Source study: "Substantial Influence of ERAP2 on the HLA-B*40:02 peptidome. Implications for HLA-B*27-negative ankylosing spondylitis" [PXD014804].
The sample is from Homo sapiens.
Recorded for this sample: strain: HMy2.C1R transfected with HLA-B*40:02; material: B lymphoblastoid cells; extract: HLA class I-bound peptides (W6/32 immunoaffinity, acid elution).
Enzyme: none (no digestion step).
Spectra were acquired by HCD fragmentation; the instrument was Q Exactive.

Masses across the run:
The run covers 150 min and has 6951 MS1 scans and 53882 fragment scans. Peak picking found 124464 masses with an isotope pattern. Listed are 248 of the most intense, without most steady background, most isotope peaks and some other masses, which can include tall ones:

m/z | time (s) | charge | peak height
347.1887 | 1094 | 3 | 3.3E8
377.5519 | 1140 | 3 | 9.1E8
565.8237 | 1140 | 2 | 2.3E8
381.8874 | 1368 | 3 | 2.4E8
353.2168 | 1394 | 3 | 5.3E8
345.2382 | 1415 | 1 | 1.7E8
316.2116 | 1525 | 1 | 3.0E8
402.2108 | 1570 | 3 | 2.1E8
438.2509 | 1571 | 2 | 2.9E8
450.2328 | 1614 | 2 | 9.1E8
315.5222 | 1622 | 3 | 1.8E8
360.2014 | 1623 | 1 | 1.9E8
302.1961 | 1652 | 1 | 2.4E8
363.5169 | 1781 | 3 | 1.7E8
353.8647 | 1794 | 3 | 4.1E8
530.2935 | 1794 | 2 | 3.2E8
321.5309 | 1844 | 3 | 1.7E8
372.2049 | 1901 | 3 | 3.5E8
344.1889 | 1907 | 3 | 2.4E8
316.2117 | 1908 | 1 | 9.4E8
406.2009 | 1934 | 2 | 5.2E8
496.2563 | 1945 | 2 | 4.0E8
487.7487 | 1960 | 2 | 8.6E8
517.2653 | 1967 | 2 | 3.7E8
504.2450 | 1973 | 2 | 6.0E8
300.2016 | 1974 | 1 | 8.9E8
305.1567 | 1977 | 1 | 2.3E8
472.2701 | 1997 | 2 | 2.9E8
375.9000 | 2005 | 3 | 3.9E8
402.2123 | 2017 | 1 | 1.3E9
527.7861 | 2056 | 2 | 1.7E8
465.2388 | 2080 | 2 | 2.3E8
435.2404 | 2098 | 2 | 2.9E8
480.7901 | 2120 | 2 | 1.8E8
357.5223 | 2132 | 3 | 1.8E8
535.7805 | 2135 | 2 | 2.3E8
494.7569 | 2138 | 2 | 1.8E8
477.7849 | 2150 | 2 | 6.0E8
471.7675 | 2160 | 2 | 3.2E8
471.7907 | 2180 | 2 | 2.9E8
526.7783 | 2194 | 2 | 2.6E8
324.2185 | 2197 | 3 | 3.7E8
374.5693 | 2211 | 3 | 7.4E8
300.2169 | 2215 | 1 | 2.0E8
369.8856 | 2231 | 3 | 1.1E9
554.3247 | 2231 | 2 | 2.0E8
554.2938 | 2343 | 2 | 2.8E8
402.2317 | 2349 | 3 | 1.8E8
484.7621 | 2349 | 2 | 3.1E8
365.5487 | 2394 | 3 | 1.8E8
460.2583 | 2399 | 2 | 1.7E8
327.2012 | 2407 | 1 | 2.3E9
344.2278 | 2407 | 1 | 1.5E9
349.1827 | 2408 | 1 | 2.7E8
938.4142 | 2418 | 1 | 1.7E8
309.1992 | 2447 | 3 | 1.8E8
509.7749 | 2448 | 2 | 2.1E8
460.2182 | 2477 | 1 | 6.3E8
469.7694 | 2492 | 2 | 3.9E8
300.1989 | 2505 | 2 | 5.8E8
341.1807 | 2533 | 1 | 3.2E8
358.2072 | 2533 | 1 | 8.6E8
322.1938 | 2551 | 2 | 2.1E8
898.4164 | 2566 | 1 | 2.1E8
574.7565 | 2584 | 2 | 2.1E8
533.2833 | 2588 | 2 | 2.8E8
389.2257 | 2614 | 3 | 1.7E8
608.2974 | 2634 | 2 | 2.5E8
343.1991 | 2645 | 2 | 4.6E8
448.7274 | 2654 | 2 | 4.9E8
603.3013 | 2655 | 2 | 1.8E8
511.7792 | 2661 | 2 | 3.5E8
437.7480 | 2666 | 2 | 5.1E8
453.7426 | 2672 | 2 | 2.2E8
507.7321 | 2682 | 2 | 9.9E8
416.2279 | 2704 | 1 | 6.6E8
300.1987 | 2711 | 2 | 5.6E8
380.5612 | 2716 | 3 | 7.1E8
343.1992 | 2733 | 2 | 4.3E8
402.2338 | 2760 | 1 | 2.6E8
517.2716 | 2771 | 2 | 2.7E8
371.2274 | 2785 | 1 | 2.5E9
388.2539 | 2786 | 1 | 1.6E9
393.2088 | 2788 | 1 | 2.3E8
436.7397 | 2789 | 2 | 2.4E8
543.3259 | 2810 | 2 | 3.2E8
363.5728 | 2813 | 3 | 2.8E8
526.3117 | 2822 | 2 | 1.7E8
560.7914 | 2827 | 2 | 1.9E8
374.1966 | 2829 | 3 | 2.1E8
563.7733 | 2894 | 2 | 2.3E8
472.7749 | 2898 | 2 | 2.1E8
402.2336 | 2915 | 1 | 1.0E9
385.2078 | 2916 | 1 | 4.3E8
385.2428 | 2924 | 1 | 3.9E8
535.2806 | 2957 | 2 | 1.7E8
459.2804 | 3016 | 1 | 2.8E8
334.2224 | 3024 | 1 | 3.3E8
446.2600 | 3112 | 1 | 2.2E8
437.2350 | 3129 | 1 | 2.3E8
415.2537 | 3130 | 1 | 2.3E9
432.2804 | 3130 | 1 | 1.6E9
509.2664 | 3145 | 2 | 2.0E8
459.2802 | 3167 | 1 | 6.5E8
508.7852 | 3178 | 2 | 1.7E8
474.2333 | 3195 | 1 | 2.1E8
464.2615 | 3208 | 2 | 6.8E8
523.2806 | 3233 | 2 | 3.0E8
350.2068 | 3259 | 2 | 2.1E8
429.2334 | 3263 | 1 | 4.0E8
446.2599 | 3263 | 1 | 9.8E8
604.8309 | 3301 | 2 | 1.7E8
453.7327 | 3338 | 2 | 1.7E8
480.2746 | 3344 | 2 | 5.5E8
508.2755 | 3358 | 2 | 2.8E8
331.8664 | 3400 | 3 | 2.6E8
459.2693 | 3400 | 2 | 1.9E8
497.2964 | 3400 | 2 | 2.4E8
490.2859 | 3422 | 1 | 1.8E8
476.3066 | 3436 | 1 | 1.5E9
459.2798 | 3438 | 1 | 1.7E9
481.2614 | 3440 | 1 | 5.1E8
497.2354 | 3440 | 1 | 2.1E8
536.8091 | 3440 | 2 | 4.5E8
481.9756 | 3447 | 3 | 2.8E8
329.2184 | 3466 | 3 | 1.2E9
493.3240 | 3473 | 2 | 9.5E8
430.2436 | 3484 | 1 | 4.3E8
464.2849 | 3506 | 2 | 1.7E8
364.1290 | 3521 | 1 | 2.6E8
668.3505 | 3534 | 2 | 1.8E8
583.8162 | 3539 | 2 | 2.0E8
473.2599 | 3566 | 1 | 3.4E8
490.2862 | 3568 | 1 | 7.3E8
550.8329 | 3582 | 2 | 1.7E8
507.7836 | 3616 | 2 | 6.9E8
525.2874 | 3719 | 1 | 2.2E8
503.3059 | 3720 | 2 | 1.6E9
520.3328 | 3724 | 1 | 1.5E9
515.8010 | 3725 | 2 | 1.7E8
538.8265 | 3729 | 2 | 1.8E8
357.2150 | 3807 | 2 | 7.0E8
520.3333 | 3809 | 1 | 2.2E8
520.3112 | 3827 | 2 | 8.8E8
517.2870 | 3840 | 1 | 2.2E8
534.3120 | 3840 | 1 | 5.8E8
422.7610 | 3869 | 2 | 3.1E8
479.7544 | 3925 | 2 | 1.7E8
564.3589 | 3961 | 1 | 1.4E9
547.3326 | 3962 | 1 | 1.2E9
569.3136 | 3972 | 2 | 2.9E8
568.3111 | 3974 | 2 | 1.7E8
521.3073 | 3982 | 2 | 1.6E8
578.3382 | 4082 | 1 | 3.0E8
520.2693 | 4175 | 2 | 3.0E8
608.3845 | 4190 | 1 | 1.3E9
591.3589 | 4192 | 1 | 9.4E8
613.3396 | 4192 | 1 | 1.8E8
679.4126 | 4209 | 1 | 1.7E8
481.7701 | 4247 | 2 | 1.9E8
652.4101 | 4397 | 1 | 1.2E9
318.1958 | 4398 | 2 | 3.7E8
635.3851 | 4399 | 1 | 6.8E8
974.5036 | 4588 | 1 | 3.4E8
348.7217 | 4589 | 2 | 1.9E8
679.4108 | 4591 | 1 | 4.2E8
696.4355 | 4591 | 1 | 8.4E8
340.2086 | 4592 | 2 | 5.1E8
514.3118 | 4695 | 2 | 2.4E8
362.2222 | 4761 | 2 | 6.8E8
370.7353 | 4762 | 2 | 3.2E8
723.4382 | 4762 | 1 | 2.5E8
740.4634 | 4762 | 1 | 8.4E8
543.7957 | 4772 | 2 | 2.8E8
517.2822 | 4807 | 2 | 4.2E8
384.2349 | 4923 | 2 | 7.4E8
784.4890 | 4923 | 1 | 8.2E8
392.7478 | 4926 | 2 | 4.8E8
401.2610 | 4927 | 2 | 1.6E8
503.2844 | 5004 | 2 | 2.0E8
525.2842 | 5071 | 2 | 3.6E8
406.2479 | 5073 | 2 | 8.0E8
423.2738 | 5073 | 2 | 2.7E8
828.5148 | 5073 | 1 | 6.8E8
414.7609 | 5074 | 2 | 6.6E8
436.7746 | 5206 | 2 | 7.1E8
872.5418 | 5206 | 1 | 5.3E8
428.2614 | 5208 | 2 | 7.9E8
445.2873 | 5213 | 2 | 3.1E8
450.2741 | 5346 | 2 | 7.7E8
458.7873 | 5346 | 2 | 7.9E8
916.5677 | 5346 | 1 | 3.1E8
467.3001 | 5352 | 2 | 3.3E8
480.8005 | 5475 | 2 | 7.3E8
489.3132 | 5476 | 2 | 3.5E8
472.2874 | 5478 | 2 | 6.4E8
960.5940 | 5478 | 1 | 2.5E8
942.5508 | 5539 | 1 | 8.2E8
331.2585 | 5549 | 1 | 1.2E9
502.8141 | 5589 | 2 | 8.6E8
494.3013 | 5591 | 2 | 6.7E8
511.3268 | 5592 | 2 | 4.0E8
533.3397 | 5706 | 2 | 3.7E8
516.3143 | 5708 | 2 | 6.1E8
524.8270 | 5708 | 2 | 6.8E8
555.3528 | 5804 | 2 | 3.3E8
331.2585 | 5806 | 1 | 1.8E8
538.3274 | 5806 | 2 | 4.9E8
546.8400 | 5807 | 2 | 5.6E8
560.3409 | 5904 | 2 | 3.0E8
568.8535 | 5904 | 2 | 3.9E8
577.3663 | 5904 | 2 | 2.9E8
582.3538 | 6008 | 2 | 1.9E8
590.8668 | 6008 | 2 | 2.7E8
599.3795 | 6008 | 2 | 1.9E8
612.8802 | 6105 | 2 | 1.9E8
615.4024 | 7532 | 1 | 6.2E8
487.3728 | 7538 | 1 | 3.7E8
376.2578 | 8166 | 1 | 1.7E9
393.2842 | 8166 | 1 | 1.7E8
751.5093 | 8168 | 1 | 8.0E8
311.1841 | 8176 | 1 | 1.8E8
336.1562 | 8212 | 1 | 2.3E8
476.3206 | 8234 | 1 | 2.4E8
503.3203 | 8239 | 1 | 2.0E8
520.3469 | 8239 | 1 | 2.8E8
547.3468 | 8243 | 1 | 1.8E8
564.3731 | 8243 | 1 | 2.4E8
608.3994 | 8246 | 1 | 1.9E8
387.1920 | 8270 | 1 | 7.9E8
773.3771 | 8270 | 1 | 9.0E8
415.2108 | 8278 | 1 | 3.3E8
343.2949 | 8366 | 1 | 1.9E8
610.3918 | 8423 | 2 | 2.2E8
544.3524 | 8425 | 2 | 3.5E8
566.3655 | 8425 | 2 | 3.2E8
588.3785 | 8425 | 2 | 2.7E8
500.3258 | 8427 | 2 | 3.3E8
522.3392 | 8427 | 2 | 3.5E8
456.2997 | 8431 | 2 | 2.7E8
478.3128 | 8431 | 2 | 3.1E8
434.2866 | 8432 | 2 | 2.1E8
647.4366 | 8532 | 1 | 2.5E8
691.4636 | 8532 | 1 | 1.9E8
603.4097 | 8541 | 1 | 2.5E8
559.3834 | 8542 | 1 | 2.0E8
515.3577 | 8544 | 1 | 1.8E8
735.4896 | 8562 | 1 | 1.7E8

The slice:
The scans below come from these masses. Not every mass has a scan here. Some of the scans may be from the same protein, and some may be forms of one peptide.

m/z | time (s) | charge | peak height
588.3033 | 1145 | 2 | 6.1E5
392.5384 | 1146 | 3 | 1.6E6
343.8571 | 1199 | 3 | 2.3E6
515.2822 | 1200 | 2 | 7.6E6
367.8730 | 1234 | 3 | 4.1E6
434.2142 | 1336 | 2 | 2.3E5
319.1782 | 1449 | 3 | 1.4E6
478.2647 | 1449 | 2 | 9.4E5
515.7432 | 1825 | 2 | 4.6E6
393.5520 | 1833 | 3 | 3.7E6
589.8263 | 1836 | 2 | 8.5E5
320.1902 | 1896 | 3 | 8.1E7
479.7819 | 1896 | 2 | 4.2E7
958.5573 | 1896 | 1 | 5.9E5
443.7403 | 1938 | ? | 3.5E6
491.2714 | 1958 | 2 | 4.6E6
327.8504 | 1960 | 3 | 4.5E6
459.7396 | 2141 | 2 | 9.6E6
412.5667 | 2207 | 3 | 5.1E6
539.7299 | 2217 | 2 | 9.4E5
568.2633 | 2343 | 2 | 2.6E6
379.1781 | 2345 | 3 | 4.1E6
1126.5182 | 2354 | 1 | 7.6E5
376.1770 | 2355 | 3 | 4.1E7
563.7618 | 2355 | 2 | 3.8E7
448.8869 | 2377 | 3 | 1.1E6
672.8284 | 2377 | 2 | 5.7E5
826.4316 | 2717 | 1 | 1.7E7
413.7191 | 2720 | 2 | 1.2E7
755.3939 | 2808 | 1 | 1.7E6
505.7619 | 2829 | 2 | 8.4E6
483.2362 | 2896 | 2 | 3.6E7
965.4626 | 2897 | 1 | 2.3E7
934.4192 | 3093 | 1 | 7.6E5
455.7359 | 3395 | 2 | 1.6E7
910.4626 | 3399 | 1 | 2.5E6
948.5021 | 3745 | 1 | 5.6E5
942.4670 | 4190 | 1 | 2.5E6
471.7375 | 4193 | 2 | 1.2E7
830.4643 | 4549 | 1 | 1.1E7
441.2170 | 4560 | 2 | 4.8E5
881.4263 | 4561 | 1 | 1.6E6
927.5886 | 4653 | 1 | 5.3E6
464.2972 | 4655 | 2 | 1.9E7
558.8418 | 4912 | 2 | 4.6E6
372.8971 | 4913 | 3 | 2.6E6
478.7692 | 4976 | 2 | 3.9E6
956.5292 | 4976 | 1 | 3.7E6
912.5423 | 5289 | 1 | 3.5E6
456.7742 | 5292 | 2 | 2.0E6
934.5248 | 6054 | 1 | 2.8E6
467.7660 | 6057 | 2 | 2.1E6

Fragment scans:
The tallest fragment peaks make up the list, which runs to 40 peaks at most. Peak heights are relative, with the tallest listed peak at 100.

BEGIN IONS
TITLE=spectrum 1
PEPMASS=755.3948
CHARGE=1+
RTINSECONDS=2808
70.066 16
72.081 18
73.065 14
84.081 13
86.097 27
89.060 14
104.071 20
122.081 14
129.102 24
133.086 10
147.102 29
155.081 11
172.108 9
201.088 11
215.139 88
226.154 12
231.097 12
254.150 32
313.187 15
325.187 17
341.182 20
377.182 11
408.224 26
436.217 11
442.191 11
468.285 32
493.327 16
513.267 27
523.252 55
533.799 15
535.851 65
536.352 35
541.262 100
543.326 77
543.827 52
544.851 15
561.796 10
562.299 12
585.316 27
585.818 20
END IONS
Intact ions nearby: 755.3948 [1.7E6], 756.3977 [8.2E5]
Interpreted peaks:
215.14	y2
468.29	y5
201.09	b2
442.19	b5
541.26	b6
523.25	b6-H2O
513.27	a6
254.15	int PGV
341.18	int SPGV
70.07	imm. P
72.08	imm. V
Assignment: AESPGVPV [0.98]
Source protein: Xylosyltransferase 2 (XYLT2, Q9H1B5)

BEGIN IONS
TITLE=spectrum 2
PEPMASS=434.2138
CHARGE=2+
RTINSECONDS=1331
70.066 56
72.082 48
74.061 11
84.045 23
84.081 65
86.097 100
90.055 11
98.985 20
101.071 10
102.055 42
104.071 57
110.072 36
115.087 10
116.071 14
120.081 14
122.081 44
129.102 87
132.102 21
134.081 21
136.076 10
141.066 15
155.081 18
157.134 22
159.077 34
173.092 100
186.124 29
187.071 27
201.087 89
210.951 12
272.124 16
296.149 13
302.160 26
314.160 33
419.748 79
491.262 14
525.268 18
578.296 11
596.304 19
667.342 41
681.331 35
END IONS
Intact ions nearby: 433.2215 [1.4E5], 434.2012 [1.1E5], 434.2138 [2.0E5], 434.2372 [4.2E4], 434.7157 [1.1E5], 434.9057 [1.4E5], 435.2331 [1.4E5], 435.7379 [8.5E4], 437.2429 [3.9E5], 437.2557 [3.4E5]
Interpreted peaks:
90.06	y1
525.27	y5
596.30	y6
667.34	y7
201.09	b2
272.12	b3
159.08	y2-H2O
578.30	y6-H2O
173.09	a2
84.05	imm. E-H2O
84.08	imm. K-NH3
102.06	imm. E
136.08	imm. Y
Assignment: AEAAGKYSA [0.99]
Source protein: Sperm-associated antigen 1 (SPAG1, Q07617)

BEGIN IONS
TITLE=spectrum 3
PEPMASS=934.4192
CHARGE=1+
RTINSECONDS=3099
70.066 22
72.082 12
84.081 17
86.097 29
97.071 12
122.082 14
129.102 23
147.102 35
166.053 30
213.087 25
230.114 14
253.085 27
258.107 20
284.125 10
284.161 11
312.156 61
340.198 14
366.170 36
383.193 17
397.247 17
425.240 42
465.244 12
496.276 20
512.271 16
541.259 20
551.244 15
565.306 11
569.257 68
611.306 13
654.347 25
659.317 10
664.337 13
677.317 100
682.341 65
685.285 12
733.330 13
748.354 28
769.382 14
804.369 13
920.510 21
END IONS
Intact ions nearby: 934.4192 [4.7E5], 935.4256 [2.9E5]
Interpreted peaks:
166.05	y1
253.09	y2
366.17	y3
677.32	y6
748.35	y7
258.11	b3
569.26	b6
682.34	b7
551.24	b6-H2O
664.34	b7-H2O
230.11	a3
541.26	a6
654.35	a7
213.09	int PD
284.13	int APD
312.16	int PDV
383.19	int APDV
425.24	int PDVL
512.27	int PDVLS
70.07	imm. P
72.08	imm. V
86.10	imm. L/I
Assignment: GEAPDVLSM[Oxidation] [0.99]
Source protein: Codanin-1 (CDAN1, Q8IWY9)

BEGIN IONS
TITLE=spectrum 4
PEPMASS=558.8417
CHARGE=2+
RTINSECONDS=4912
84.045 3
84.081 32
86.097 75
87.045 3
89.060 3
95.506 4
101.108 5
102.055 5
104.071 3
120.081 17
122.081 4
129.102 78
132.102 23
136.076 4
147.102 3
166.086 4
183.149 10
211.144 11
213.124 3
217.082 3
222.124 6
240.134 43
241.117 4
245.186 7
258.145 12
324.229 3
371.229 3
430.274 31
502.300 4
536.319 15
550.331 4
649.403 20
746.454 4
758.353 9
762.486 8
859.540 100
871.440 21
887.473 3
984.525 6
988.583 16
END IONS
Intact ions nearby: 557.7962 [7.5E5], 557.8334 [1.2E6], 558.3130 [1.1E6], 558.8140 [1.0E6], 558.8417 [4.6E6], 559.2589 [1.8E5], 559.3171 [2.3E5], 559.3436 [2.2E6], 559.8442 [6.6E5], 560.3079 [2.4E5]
Interpreted peaks:
132.10	y1
536.32	y4
649.40	y5
762.49	y6
859.54	y7
430.27	y7++
988.58	y8
258.15	b2
240.13	b2-H2O
241.12	b2-NH3
101.11	a1
550.33	precursor-NH3++
183.15	int PL-CO
211.14	int PL
324.23	int PLL
84.05	imm. E-H2O
84.08	imm. K-NH3
86.10	imm. L/I
102.06	imm. E
120.08	imm. F
Assignment: KEPLLTFRL [0.99]
Source protein: Rac GTPase-activating protein 1 (RACGAP1, Q9H0H5)

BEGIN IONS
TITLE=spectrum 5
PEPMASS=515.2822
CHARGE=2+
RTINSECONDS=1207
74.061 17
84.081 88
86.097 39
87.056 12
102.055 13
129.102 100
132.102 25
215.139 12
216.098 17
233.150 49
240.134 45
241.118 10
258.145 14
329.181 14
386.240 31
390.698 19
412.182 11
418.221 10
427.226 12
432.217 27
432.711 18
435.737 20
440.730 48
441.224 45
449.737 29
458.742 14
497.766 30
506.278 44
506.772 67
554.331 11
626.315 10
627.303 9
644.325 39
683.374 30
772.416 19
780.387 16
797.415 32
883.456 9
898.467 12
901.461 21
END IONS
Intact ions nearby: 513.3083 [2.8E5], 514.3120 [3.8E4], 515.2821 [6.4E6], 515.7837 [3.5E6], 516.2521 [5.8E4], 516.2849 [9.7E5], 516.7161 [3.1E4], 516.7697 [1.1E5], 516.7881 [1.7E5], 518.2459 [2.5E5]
Interpreted peaks:
132.10	y1
233.15	y2
644.33	y6
772.42	y7
901.46	y8
258.15	b2
386.24	b3
554.33	b5
683.37	b6
797.42	b7
898.47	b8
449.74	b8++
215.14	y2-H2O
329.18	y3-H2O
626.32	y6-H2O
627.30	y6-NH3
883.46	y8-H2O
240.13	b2-H2O
241.12	b2-NH3
780.39	b7-NH3
390.70	b7-NH3++
440.73	b8-H2O++
441.22	b8-NH3++
506.28	precursor-H2O++
506.77	precursor-NH3++
216.10	int NT
412.18	int PAEN
74.06	imm. T
84.08	imm. K-NH3
86.10	imm. L/I
87.06	imm. N
102.06	imm. E
Assignment: KEKPAENTL [0.99]
Source protein: Zinc finger protein 638 (ZNF638, Q14966)

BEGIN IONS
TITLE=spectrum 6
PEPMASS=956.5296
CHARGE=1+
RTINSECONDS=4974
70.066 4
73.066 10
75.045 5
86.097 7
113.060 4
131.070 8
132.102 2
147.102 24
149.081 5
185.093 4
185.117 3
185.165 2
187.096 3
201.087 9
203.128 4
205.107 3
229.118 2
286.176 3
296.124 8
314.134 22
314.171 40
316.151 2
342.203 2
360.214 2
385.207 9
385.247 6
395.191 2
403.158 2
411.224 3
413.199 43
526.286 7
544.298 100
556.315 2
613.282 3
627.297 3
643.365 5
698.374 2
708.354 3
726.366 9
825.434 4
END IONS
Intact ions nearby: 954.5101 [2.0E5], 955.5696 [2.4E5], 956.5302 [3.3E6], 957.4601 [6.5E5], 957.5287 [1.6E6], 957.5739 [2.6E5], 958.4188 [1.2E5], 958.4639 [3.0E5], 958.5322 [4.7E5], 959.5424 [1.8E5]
Interpreted peaks:
132.10	y1
360.21	y3
544.30	y5
643.37	y6
201.09	b2
314.17	b3
726.37	b7
825.43	b8
342.20	y3-H2O
526.29	y5-H2O
708.35	b7-H2O
286.18	a3
698.37	a7
185.09	int PS
229.12	int EV
296.12	int PSE-H2O
314.13	int PSE
316.15	int SEV
70.07	imm. P
86.10	imm. L/I
Assignment: AELVPSEVL [0.99]
Source protein: V-type proton ATPase 116 kDa subunit a 3 (TCIRG1, Q13488)

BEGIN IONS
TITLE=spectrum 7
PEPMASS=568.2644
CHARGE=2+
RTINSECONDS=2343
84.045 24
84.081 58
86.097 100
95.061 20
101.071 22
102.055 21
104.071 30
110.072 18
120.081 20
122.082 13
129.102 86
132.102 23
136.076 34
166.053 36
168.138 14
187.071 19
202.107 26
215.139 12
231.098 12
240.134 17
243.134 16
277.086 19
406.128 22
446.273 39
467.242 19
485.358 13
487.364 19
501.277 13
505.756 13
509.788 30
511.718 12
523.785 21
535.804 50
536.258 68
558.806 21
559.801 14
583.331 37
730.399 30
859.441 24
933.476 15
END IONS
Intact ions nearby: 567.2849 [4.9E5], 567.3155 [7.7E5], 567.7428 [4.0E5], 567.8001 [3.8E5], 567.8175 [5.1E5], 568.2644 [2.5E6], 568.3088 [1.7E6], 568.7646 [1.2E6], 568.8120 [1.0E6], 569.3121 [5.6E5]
Interpreted peaks:
132.10	y1
446.27	y4
583.33	y5
730.40	y6
859.44	y7
277.09	b2
406.13	b3
215.14	y2-H2O
84.05	imm. E-H2O
86.10	imm. L/I
102.06	imm. E
110.07	imm. H
120.08	imm. F
Assignment: M[Oxidation]EEFHGRTL [0.99]
Source protein: Protein cereblon (CRBN, Q96SW2)

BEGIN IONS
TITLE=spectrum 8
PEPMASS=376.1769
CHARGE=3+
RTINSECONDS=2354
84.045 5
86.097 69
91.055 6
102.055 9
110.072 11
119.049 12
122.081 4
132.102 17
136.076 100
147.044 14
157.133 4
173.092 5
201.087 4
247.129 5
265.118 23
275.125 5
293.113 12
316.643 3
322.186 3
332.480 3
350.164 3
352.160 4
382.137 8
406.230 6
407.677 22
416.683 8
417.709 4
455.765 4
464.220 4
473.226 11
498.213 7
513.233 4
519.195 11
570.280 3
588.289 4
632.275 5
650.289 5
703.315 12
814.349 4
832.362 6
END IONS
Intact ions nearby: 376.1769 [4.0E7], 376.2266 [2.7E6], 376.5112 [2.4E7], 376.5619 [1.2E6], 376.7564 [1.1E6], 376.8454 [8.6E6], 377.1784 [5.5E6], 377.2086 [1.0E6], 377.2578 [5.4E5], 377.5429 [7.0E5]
Interpreted peaks:
132.10	y1
247.13	y2
513.23	y4
650.29	y5
417.71	y7++
293.11	b2
498.21	b8++
632.28	y5-H2O
316.64	y5-H2O++
473.23	y8-H2O++
265.12	a2
173.09	int EA-CO
201.09	int EA
275.13	int HH
322.19	int AIH
382.14	int HED
519.20	int HHED
84.05	imm. E-H2O
86.10	imm. L/I
102.06	imm. E
110.07	imm. H
136.08	imm. Y
Assignment: YEAIHHEDL [0.99]
Source protein: Tyrosine-protein kinase HCK (HCK, P08631)

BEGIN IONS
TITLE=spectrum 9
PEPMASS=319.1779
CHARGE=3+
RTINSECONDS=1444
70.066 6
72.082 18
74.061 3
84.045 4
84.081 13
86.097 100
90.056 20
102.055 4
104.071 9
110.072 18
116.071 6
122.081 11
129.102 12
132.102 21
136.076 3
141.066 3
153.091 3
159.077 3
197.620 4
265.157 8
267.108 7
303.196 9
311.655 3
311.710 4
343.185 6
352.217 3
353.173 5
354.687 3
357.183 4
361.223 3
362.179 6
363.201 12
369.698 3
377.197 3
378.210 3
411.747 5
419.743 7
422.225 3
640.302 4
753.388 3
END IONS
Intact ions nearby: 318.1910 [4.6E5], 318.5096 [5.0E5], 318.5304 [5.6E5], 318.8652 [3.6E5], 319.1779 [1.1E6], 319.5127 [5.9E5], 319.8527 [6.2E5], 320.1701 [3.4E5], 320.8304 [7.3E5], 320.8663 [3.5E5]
Interpreted peaks:
90.06	y1
640.30	b6
753.39	b7
377.20	b7++
361.22	y7-H2O++
311.66	b6-H2O++
267.11	int EH
84.05	imm. E-H2O
84.08	imm. K-NH3
86.10	imm. L/I
102.06	imm. E
110.07	imm. H
Assignment: SEHSKAILA [0.85]
Source protein: Gamma-taxilin (TXLNG, Q9NUQ3)

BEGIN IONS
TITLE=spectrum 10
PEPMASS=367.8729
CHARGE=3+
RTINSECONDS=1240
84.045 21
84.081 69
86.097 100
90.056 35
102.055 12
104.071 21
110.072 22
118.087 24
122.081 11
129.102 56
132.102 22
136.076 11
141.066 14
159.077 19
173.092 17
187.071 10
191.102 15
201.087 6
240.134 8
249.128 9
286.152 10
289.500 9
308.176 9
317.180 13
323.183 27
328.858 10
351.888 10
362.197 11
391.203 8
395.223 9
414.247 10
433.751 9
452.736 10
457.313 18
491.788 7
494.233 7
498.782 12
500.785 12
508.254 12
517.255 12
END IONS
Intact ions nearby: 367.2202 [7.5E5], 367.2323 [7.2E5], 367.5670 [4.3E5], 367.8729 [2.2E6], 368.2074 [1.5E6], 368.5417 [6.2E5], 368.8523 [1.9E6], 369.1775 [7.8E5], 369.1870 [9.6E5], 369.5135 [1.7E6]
Interpreted peaks:
90.06	y1
191.10	y2
173.09	y2-H2O
240.13	b2-H2O
391.20	b6-NH3++
362.20	precursor-NH3+++
84.05	imm. E-H2O
84.08	imm. K-NH3
86.10	imm. L/I
102.06	imm. E
110.07	imm. H
Assignment: KEFHKQITA [0.65]
Source protein: Phosphatidylglycerophosphatase and protein-tyrosine phosphatase 1 (PTPMT1, Q8WUK0), if the peptide is right

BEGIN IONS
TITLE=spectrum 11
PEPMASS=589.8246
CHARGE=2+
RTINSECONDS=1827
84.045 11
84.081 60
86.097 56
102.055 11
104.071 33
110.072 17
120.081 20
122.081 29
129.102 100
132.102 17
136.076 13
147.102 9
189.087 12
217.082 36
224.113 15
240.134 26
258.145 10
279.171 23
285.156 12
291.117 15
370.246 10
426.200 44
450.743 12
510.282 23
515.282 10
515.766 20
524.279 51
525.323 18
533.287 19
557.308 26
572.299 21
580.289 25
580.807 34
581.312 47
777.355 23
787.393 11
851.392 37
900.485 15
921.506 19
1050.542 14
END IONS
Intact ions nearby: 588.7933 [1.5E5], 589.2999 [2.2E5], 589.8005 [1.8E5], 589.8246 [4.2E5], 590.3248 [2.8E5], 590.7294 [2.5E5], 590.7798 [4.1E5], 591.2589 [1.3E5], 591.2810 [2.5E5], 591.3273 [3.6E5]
Interpreted peaks:
132.10	y1
279.17	y2
921.51	y7
1050.54	y8
258.15	b2
515.28	b4
900.49	b7
450.74	b7++
524.28	b8++
240.13	b2-H2O
515.77	b8-NH3++
581.31	precursor-NH3++
84.05	imm. E-H2O
84.08	imm. K-NH3
86.10	imm. L/I
102.06	imm. E
120.08	imm. F
Assignment: KEKEKQEFL [0.99]
Source protein: WD repeat domain phosphoinositide-interacting protein 3 (WDR45B, Q5MNZ6)

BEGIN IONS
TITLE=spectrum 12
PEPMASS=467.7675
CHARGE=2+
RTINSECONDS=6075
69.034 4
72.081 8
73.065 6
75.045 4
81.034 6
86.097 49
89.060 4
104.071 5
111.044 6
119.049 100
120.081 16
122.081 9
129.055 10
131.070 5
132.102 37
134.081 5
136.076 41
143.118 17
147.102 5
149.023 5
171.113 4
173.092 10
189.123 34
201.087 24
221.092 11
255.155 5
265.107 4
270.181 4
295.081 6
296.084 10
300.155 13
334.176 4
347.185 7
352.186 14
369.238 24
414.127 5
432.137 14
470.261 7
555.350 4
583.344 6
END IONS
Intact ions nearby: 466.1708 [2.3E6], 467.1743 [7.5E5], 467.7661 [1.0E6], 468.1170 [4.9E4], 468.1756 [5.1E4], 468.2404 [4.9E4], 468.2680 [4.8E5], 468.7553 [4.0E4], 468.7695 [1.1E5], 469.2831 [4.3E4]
Interpreted peaks:
132.10	y1
189.12	y2
352.19	y3
201.09	b2
300.16	b3
470.26	b5
583.34	b6
171.11	y2-H2O
334.18	y3-H2O
173.09	a2
555.35	a6
221.09	int YG
270.18	int VLG
72.08	imm. V
86.10	imm. L/I
136.08	imm. Y
Assignment: AEVLGLYGL [0.99]
Source protein: V-type proton ATPase 16 kDa proteolipid subunit c (ATP6V0C, P27449)

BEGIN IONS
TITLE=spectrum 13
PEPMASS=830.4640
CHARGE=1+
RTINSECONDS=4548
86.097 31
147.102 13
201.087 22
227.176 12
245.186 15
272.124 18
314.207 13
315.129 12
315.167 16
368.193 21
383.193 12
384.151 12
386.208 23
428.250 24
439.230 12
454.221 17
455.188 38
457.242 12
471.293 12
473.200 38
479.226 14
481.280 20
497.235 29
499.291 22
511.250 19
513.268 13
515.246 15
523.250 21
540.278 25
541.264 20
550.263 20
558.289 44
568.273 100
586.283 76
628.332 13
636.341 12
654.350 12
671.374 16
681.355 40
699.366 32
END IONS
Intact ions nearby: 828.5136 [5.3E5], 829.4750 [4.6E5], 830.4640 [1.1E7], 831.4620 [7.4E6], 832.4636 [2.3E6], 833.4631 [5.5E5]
Interpreted peaks:
245.19	y2
386.21	b3
515.25	b4
586.28	b5
699.37	b6
227.18	y2-H2O
497.24	b4-H2O
568.27	b5-H2O
681.36	b6-H2O
558.29	a5
671.37	a6
457.24	int KQEA
86.10	imm. L/I
Assignment: EKQEAIL [0.45] or EKQAEIL [0.25] or AEAGGSLLL [0.20]
The evidence is split between these peptides.

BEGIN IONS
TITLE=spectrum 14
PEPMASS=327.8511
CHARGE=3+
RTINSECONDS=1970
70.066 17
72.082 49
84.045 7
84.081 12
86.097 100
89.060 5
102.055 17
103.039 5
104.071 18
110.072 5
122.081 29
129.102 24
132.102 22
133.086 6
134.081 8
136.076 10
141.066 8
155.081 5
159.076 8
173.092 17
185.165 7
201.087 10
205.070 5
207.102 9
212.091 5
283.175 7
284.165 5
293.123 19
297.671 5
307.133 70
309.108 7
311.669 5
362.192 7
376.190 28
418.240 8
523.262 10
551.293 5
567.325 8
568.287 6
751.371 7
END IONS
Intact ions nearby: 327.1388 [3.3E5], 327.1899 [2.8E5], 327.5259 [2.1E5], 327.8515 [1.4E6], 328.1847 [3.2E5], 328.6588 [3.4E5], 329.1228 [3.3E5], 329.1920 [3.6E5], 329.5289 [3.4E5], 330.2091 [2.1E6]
Interpreted peaks:
132.10	y1
201.09	b2
523.26	b5
311.67	b6++
751.37	b7
376.19	b7++
173.09	a2
72.08	imm. V
84.05	imm. E-H2O
84.08	imm. K-NH3
86.10	imm. L/I
102.06	imm. E
110.07	imm. H
Assignment: AEKGHVEVL [0.98]
Source protein: 2-5A-dependent ribonuclease (RNASEL, Q05823)

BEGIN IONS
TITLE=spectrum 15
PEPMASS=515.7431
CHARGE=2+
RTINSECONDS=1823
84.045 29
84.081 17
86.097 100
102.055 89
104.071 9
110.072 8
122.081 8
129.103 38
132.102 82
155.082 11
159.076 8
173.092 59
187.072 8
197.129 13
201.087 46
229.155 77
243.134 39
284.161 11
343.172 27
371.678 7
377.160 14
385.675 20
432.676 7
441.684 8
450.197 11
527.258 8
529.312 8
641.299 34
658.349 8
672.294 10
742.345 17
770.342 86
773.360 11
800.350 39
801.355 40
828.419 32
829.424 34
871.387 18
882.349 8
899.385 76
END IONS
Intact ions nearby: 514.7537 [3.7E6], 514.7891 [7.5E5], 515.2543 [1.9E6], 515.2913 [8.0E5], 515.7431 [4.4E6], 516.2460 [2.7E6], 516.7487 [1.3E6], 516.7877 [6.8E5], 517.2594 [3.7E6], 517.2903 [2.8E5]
Interpreted peaks:
132.10	y1
187.07	b2
343.17	b3
527.26	b5
641.30	b6
770.34	b7
385.68	b7++
899.39	b8
450.20	b8++
243.13	y2-H2O
377.16	b7-NH3++
441.68	b8-NH3++
159.08	a2
742.35	a7
871.39	a8
84.05	imm. E-H2O
86.10	imm. L/I
102.06	imm. E
Assignment: GERPSNEEI [0.99]
Source protein: Mitochondrial proton/calcium exchanger protein (LETM1, O95202)

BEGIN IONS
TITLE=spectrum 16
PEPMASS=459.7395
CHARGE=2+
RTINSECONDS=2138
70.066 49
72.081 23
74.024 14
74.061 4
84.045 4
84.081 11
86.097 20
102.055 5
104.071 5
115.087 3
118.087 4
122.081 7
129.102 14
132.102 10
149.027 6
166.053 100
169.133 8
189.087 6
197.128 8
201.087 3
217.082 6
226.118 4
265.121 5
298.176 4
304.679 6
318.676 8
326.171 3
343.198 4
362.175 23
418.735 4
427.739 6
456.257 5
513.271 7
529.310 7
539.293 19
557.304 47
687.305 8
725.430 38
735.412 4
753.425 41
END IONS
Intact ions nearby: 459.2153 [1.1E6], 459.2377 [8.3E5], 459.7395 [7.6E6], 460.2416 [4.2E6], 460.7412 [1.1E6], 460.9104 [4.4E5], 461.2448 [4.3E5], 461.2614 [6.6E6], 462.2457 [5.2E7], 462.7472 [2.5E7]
Interpreted peaks:
166.05	y1
265.12	y2
362.18	y3
456.26	b4
557.30	b5
753.43	b7
102.06	y1-CH4SO
298.18	y3-CH4SO
539.29	b5-H2O
318.68	b6-H2O++
735.41	b7-H2O
529.31	a5
725.43	a7
427.74	precursor-CH4SO++
169.13	int PV-CO
197.13	int PV
70.07	imm. P
72.08	imm. V
74.06	imm. T
86.10	imm. L/I
Assignment: RDLATPVM[Oxidation] [0.60] or RALDTPVM[Oxidation] [0.35]
The evidence is split between these peptides.
Source protein: Gamma-taxilin (TXLNG, Q9NUQ3), if the peptide is right

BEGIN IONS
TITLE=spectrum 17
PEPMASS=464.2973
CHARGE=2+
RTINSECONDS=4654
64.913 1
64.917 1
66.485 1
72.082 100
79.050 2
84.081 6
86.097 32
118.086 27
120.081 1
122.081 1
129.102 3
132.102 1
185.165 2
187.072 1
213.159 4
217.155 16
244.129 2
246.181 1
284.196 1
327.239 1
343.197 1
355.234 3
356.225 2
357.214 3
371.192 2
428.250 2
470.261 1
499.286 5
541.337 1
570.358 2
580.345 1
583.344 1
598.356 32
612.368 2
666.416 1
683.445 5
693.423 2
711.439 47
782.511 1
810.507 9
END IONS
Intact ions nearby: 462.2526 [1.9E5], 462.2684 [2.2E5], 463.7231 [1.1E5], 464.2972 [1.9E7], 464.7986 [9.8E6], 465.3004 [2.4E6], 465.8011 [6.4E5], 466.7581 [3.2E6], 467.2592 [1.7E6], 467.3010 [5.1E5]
Interpreted peaks:
118.09	y1
217.16	y2
244.13	b2
357.21	b3
428.25	b4
499.29	b5
598.36	b6
711.44	b7
356.23	b7++
810.51	b8
580.35	b6-H2O
693.42	b7-H2O
570.36	a6
683.45	a7
782.51	a8
185.17	int VL-CO
213.16	int VL
284.20	int AVL
355.23	int LAAV
371.19	int DLAA
72.08	imm. V
84.08	imm. K-NH3
86.10	imm. L/I
Assignment: KDLAAVLVV [0.99]
Source protein: NACHT, LRR and PYD domains-containing protein 2 (NLRP2, Q9NX02) (or a close relative)

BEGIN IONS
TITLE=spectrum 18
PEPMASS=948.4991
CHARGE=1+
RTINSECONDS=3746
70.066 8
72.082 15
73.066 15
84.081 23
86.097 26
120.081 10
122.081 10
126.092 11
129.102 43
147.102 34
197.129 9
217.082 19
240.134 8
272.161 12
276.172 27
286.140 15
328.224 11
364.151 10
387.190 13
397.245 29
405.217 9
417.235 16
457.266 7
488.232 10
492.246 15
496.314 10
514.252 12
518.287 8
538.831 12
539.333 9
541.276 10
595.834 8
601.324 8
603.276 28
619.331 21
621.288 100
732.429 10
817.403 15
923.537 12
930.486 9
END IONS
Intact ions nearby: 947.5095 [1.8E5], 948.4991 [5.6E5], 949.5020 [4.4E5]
Interpreted peaks:
328.22	y3
457.27	y4
732.43	y6
217.08	b2
364.15	b3
492.25	b4
621.29	b5
817.40	b7
603.28	b5-H2O
930.49	precursor-H2O
197.13	int PV
276.17	int FK
70.07	imm. P
72.08	imm. V
84.08	imm. K-NH3
86.10	imm. L/I
120.08	imm. F
Assignment: SEFKEPVL [0.90]
Source protein: Cytochrome b5 reductase 4 (CYB5R4, Q7L1T6)

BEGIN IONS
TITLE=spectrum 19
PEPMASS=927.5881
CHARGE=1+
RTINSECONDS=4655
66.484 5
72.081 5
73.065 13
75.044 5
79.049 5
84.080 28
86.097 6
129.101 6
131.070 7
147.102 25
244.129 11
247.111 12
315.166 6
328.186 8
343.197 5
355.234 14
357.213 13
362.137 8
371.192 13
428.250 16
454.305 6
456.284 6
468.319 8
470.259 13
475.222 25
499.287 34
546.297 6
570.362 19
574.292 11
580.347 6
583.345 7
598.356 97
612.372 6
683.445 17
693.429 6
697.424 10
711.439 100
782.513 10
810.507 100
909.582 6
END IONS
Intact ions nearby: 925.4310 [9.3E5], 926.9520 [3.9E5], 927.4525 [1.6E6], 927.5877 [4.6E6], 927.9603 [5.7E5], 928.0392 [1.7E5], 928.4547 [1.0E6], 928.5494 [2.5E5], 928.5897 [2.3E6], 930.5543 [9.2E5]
The same neutral mass as scan 17, at another charge and at about the same time. Recurring here: scan 17's b2, b3, b4, b5, b6, b7 and b8.
Interpreted peaks:
244.13	b2
357.21	b3
428.25	b4
499.29	b5
598.36	b6
711.44	b7
810.51	b8
580.35	b6-H2O
693.43	b7-H2O
570.36	a6
683.45	a7
782.51	a8
909.58	precursor-H2O
355.23	int LAAV
371.19	int DLAA
72.08	imm. V
84.08	imm. K-NH3
86.10	imm. L/I
Assignment: KDLAAVLVV [0.99]
Source protein: NACHT, LRR and PYD domains-containing protein 2 (NLRP2, Q9NX02) (or a close relative)

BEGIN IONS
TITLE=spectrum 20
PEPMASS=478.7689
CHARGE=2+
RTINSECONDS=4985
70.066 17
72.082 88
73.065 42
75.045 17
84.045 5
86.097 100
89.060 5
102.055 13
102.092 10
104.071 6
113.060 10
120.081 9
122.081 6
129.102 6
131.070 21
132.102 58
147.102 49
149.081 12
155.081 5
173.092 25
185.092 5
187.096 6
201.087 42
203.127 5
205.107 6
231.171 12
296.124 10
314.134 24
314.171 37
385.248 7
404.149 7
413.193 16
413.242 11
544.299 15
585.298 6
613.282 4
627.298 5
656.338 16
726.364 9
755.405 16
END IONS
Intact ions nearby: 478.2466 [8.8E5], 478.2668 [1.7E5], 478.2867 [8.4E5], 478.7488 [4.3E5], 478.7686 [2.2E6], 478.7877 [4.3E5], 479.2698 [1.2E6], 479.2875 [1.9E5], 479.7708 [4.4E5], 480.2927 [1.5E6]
The same neutral mass as scan 6, at another charge and at about the same time. The peaks in common include scan 6's b2, b3, b7, y1 and y5.
Interpreted peaks:
132.10	y1
231.17	y2
544.30	y5
201.09	b2
314.17	b3
413.24	b4
726.36	b7
173.09	a2
385.25	a4
185.09	int PS
296.12	int PSE-H2O
314.13	int PSE
70.07	imm. P
72.08	imm. V
84.05	imm. E-H2O
86.10	imm. L/I
102.06	imm. E
Assignment: AELVPSEVL [0.98]
Source protein: V-type proton ATPase 116 kDa subunit a 3 (TCIRG1, Q13488)

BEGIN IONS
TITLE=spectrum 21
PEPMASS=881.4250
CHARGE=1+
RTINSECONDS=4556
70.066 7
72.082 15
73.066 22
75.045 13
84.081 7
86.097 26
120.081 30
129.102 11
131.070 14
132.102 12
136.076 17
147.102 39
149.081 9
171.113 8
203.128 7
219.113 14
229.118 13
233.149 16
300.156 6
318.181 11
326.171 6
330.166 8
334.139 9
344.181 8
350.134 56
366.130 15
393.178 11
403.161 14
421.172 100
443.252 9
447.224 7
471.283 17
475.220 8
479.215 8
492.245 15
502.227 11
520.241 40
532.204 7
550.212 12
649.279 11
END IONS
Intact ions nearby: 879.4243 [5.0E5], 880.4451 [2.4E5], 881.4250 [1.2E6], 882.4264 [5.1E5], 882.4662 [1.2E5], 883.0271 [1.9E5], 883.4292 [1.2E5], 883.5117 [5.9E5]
Interpreted peaks:
132.10	y1
233.15	y2
350.13	b3
421.17	b4
520.24	b5
649.28	b6
344.18	y3-H2O
443.25	y4-H2O
403.16	b4-H2O
502.23	b5-H2O
393.18	a4
492.25	a5
171.11	int AV
219.11	int FA
229.12	int VE
300.16	int AVE
318.18	int FAV
330.17	int VET
334.14	int DFA
447.22	int FAVE
72.08	imm. V
86.10	imm. L/I
120.08	imm. F
Assignment: SDFAVETL [0.99]
Source protein: Zinc finger protein 638 (ZNF638, Q14966)

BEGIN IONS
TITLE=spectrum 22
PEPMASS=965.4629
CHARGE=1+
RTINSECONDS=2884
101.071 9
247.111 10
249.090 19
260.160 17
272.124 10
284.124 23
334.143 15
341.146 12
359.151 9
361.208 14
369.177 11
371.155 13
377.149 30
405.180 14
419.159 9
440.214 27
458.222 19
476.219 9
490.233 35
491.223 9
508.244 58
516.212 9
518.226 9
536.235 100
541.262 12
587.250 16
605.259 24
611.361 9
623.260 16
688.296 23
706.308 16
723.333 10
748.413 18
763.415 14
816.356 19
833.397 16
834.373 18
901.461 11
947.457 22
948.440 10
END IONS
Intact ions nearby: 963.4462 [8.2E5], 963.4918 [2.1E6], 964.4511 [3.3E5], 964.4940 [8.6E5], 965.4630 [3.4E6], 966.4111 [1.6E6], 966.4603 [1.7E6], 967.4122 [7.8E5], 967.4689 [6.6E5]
Interpreted peaks:
260.16	y2
361.21	y3
508.24	y4
272.12	b3
458.22	b5
605.26	b6
706.31	b7
834.37	b8
490.23	y4-H2O
341.15	b4-H2O
440.21	b5-H2O
541.26	b6-CH4SO
587.25	b6-H2O
688.30	b7-H2O
816.36	b8-H2O
901.46	precursor-CH4SO
947.46	precursor-H2O
948.44	precursor-NH3
247.11	int VM[Oxidation]
249.09	int M[Oxidation]T
334.14	int SVM[Oxidation]
377.15	int M[Oxidation]TQ
405.18	int ASVM[Oxidation]
476.22	int VM[Oxidation]TQ
101.07	imm. Q
Assignment: AEASVM[Oxidation]TQL [0.99]
Source protein: Tyrosine-protein kinase CSK (CSK, P41240)

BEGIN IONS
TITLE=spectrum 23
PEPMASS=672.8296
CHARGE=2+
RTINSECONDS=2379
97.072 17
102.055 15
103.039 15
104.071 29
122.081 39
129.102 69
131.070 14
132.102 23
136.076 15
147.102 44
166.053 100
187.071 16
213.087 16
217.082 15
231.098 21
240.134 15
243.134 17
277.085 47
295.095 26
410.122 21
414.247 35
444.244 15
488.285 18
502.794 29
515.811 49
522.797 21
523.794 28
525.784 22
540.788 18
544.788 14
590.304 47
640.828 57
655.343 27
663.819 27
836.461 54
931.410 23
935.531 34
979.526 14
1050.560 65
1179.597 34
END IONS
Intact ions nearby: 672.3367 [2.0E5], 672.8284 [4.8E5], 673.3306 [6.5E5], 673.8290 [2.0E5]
Interpreted peaks:
166.05	y1
295.10	y2
410.12	y3
931.41	y8
414.25	b3
836.46	b7
935.53	b8
1050.56	b9
525.78	b9++
1179.60	b10
590.30	b10++
231.10	y2-CH4SO
277.09	y2-H2O
240.13	b2-H2O
640.83	precursor-CH4SO++
663.82	precursor-H2O++
102.06	imm. E
Assignment: KERPPLDVDEM[Oxidation] [0.99]
Source protein: NACHT, LRR and PYD domains-containing protein 2 (NLRP2, Q9NX02)

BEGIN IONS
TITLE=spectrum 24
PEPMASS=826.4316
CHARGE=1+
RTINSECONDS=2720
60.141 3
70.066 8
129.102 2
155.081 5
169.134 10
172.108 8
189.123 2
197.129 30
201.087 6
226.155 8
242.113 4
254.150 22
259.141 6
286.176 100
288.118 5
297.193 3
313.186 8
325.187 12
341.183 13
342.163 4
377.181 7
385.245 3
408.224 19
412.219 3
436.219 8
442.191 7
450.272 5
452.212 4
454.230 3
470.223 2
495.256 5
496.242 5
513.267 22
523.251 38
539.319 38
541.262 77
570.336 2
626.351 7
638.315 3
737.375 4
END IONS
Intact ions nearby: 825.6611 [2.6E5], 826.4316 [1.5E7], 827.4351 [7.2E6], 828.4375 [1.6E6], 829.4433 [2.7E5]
Relative to scan 1, the neutral mass is about 71.04 Da heavier. Shared peaks include that scan's b2, b5 and b6. Shifted by that mass: scan 1's y2 to 286.18 (y3 here), y5 to 539.32 (y6 here).
Interpreted peaks:
189.12	y2
286.18	y3
385.25	y4
539.32	y6
626.35	y7
201.09	b2
288.12	b3
442.19	b5
541.26	b6
638.32	b7
523.25	b6-H2O
513.27	a6
155.08	int PG
169.13	int VP-CO
197.13	int VP
242.11	int SPG
254.15	int PGV
341.18	int SPGV
450.27	int PGVPV
70.07	imm. P
Assignment: AESPGVPVA [0.99]
Source protein: Xylosyltransferase 2 (XYLT2, Q9H1B5)

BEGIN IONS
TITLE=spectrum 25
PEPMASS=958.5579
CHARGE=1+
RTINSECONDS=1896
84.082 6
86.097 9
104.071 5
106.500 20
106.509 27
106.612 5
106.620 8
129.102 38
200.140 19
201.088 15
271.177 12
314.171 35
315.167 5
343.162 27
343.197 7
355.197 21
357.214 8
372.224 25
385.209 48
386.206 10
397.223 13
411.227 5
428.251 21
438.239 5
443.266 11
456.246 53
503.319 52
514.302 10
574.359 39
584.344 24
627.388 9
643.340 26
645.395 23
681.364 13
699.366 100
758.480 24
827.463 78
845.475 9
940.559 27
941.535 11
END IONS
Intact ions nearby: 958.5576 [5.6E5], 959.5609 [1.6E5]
Interpreted peaks:
503.32	y4
574.36	y5
645.40	y6
758.48	y7
201.09	b2
314.17	b3
385.21	b4
456.25	b5
584.34	b6
699.37	b7
827.46	b8
357.21	y3-H2O
627.39	y6-H2O
438.24	b5-H2O
681.36	b7-H2O
428.25	a5
940.56	precursor-H2O
941.54	precursor-NH3
200.14	int AK
271.18	int AAK
315.17	int AKD
372.22	int KDK
386.21	int AAKD
443.27	int AKDK
84.08	imm. K-NH3
86.10	imm. L/I
Assignment: AEIAAKDKL [0.99]
Source protein: Transmembrane emp24 domain-containing protein 9 (TMED9, Q9BVK6)

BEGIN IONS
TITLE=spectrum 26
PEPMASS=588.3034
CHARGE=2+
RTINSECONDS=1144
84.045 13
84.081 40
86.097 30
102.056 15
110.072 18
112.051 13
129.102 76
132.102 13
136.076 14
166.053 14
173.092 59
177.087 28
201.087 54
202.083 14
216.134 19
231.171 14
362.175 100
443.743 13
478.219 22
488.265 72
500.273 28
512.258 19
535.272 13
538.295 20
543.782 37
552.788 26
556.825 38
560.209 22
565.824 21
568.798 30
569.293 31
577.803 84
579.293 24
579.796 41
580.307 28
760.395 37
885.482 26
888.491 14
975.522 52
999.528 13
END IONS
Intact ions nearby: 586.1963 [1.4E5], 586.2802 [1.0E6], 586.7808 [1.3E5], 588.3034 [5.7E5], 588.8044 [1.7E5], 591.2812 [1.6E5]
Interpreted peaks:
177.09	y2
760.40	y7
888.49	y8
975.52	y9
488.27	y9++
552.79	y10++
201.09	b2
885.48	b8
999.53	b9
543.78	b10++
535.27	b10-NH3++
173.09	a2
579.80	precursor-NH3++
202.08	int NS
216.13	int SK
84.05	imm. E-H2O
84.08	imm. K-NH3
86.10	imm. L/I
102.06	imm. E
Assignment: AESKERALNSA [0.99]
Source protein: Transforming acidic coiled-coil-containing protein 3 (TACC3, Q9Y6A5)

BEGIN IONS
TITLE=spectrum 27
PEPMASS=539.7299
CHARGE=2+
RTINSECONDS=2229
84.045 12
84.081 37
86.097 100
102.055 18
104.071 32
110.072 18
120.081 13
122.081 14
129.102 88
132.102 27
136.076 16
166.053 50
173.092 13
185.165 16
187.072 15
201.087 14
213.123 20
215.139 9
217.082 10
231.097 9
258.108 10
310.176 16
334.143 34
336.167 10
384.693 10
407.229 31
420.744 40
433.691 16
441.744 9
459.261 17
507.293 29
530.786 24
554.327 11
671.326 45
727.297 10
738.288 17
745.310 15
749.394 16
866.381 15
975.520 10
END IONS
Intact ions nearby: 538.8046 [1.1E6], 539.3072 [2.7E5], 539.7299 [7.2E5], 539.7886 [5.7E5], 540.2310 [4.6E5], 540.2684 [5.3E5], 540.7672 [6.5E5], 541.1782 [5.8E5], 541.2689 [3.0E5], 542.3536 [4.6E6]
Interpreted peaks:
166.05	y1
334.14	y3
258.11	b3
745.31	b7
173.09	y2-CH4SO
727.30	b7-H2O
84.05	imm. E-H2O
102.06	imm. E
Assignment: AADREDSPAM[Oxidation] [0.15] or HETETFPAM[Oxidation] [0.15]
The evidence is split between these peptides.

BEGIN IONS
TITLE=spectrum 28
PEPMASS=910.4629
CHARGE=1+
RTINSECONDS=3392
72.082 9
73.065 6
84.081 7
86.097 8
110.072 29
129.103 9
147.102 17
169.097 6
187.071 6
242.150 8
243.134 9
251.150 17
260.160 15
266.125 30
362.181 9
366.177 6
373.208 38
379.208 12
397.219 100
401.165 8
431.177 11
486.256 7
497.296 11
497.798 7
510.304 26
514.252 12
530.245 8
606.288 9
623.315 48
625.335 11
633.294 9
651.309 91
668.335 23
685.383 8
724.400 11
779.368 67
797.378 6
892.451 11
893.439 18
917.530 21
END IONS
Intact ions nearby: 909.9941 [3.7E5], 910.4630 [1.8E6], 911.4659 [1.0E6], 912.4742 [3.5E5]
Interpreted peaks:
260.16	y2
397.22	y3
510.30	y4
625.34	y5
724.40	y6
187.07	b2
401.17	b4
514.25	b5
651.31	b6
779.37	b7
242.15	y2-H2O
379.21	y3-H2O
633.29	b6-H2O
486.26	a5
623.32	a6
892.45	precursor-H2O
893.44	precursor-NH3
251.15	int LH
266.13	int HQ
366.18	int DLH
72.08	imm. V
86.10	imm. L/I
110.07	imm. H
Assignment: GEVDLHQL [0.99]
Source protein: Ferry endosomal RAB5 effector complex subunit 3 (FERRY3, Q9NQ89)

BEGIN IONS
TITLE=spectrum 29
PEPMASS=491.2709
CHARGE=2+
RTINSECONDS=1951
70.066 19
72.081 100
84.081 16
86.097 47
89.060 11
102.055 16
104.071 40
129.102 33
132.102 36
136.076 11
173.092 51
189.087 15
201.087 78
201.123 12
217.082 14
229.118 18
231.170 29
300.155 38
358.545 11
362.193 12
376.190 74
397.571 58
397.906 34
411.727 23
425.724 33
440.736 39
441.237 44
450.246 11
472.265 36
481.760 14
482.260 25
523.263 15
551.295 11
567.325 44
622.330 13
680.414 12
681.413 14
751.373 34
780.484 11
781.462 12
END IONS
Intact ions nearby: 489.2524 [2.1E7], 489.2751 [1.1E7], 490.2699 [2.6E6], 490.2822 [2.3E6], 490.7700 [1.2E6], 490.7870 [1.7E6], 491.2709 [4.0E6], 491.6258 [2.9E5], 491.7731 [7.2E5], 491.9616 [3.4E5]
Same neutral mass as scan 14, at another charge and at about the same time. Shared peaks include scan 14's b2, b5, b7, b7++ and y1.
Interpreted peaks:
132.10	y1
231.17	y2
781.46	y7
201.09	b2
523.26	b5
622.33	b6
751.37	b7
376.19	b7++
425.72	b8++
173.09	a2
201.12	int VE-CO
229.12	int VE
72.08	imm. V
84.08	imm. K-NH3
86.10	imm. L/I
102.06	imm. E
Assignment: AEKGHVEVL [0.99]
Source protein: 2-5A-dependent ribonuclease (RNASEL, Q05823)

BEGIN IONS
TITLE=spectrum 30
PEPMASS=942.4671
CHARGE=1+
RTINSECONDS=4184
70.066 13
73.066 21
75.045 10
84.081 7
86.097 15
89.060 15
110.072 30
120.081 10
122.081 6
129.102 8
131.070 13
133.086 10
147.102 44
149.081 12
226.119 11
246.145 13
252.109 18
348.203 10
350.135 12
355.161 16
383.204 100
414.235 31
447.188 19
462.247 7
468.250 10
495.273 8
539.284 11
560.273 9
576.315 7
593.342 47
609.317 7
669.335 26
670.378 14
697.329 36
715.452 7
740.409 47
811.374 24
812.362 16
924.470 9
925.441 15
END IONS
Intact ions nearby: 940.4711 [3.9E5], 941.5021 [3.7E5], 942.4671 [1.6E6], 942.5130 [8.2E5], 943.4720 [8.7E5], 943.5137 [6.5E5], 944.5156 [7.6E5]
Interpreted peaks:
246.15	y2
383.20	y3
593.34	y5
740.41	y6
350.14	b3
447.19	b4
560.27	b5
697.33	b6
811.37	b7
576.32	y5-NH3
669.34	a6
925.44	precursor-NH3
252.11	int HN
348.20	int PIH
462.25	int PIHN
495.27	int FPIH
70.07	imm. P
86.10	imm. L/I
110.07	imm. H
120.08	imm. F
Assignment: SDFPIHNL [0.99]
Source protein: Fumarylacetoacetase (FAH, P16930)

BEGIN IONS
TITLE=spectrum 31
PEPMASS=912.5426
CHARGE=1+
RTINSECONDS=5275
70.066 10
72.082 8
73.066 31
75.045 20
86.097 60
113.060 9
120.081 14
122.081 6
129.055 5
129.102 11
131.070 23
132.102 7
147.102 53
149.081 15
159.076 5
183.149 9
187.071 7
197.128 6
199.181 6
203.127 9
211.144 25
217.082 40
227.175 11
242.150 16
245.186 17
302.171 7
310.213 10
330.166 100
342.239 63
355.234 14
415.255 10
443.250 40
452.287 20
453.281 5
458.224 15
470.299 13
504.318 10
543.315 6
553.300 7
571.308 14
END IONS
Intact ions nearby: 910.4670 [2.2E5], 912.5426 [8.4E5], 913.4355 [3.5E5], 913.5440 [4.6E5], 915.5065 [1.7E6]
Interpreted peaks:
132.10	y1
245.19	y2
342.24	y3
470.30	y4
217.08	b2
330.17	b3
443.25	b4
571.31	b5
227.18	y2-H2O
452.29	y4-H2O
553.30	b5-H2O
302.17	a3
415.26	a4
543.32	a5
183.15	int PL-CO
211.14	int PL
242.15	int IQ
355.23	int IIQ
70.07	imm. P
86.10	imm. L/I
Assignment: SEIIQPLL [0.99]
Source protein: SR-related and CTD-associated factor 8 (SCAF8, Q9UPN6)

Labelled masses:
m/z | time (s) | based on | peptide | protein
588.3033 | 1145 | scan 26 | AESKERALNSA | TACC3
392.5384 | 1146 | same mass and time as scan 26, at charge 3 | AESKERALNSA | TACC3
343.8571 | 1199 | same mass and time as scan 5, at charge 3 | KEKPAENTL | ZNF638
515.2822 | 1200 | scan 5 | KEKPAENTL | ZNF638
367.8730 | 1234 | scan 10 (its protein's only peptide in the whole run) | KEFHKQITA (uncertain) | PTPMT1, if the peptide is right (rests on one peptide)
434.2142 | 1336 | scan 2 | AEAAGKYSA | SPAG1
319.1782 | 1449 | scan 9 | SEHSKAILA | TXLNG
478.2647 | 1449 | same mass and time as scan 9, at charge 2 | SEHSKAILA | TXLNG
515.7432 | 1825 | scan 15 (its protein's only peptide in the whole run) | GERPSNEEI | LETM1 (rests on one peptide)
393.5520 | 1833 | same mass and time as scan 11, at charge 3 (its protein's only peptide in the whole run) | KEKEKQEFL | WDR45B (rests on one peptide)
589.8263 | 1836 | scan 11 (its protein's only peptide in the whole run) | KEKEKQEFL | WDR45B (rests on one peptide)
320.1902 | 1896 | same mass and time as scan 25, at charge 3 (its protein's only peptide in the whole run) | AEIAAKDKL | TMED9 (rests on one peptide)
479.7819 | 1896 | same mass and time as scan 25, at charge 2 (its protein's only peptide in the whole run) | AEIAAKDKL | TMED9 (rests on one peptide)
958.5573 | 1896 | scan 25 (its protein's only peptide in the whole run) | AEIAAKDKL | TMED9 (rests on one peptide)
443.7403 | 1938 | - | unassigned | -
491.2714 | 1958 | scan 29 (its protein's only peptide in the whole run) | AEKGHVEVL | RNASEL (rests on one peptide)
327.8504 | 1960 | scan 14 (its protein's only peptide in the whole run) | AEKGHVEVL | RNASEL (rests on one peptide)
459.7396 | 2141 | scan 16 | RDLATPVM[Oxidation] (uncertain) | TXLNG, if the peptide is right
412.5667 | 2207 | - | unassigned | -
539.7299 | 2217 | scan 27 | AADREDSPAM[Oxidation] (only a guess) | -
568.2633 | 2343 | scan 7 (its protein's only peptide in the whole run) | M[Oxidation]EEFHGRTL | CRBN (rests on one peptide)
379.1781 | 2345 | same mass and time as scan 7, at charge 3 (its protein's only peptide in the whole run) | M[Oxidation]EEFHGRTL | CRBN (rests on one peptide)
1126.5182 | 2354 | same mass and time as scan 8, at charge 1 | YEAIHHEDL | HCK
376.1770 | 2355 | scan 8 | YEAIHHEDL | HCK
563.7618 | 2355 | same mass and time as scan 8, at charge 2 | YEAIHHEDL | HCK
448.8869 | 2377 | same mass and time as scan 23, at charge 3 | KERPPLDVDEM[Oxidation] | NLRP2
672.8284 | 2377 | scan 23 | KERPPLDVDEM[Oxidation] | NLRP2
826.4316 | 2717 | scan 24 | AESPGVPVA | XYLT2
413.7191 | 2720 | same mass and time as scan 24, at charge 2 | AESPGVPVA | XYLT2
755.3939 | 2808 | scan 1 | AESPGVPV | XYLT2
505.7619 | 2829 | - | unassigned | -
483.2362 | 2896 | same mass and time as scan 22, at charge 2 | AEASVM[Oxidation]TQL | CSK
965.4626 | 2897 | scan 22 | AEASVM[Oxidation]TQL | CSK
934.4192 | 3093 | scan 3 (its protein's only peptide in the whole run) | GEAPDVLSM[Oxidation] | CDAN1 (rests on one peptide)
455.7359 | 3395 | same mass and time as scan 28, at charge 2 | GEVDLHQL | FERRY3
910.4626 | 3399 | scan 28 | GEVDLHQL | FERRY3
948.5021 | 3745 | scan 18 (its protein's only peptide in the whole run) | SEFKEPVL | CYB5R4 (rests on one peptide)
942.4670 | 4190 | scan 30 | SDFPIHNL | FAH
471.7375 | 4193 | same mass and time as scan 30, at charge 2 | SDFPIHNL | FAH
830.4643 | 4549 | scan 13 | EKQEAIL (only a guess) | -
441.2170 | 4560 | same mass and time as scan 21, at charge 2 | SDFAVETL | ZNF638
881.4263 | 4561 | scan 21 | SDFAVETL | ZNF638
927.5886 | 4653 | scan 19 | KDLAAVLVV | NLRP2 (or a close relative)
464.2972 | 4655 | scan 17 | KDLAAVLVV | NLRP2 (or a close relative)
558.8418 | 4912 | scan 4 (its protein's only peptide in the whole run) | KEPLLTFRL | RACGAP1 (rests on one peptide)
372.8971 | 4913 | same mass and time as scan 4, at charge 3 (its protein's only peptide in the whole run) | KEPLLTFRL | RACGAP1 (rests on one peptide)
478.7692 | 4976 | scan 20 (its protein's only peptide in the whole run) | AELVPSEVL | TCIRG1 (rests on one peptide)
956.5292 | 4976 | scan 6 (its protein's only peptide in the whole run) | AELVPSEVL | TCIRG1 (rests on one peptide)
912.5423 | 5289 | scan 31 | SEIIQPLL | SCAF8
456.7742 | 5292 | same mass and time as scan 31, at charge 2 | SEIIQPLL | SCAF8
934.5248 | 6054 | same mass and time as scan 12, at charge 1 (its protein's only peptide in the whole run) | AEVLGLYGL | ATP6V0C (rests on one peptide)
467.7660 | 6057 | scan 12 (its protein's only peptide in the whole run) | AEVLGLYGL | ATP6V0C (rests on one peptide)

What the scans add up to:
- Scans 1 and 24: 2 peptides of Xylosyltransferase 2 (XYLT2, Q9H1B5). These scans cover residues 85-93 of its 865 residues.
- Scans 5 and 21: 2 peptides of Zinc finger protein 638 (ZNF638, Q14966). These scans cover residues 1158-1165 and 1350-1358 of its 1978 residues.
- Scans 17, 19 and 23: 2 peptides of NACHT, LRR and PYD domains-containing protein 2 (NLRP2, Q9NX02). These scans cover residues 113-123 and 858-866 of its 1062 residues. 1 of the peptides could also come from a close relative.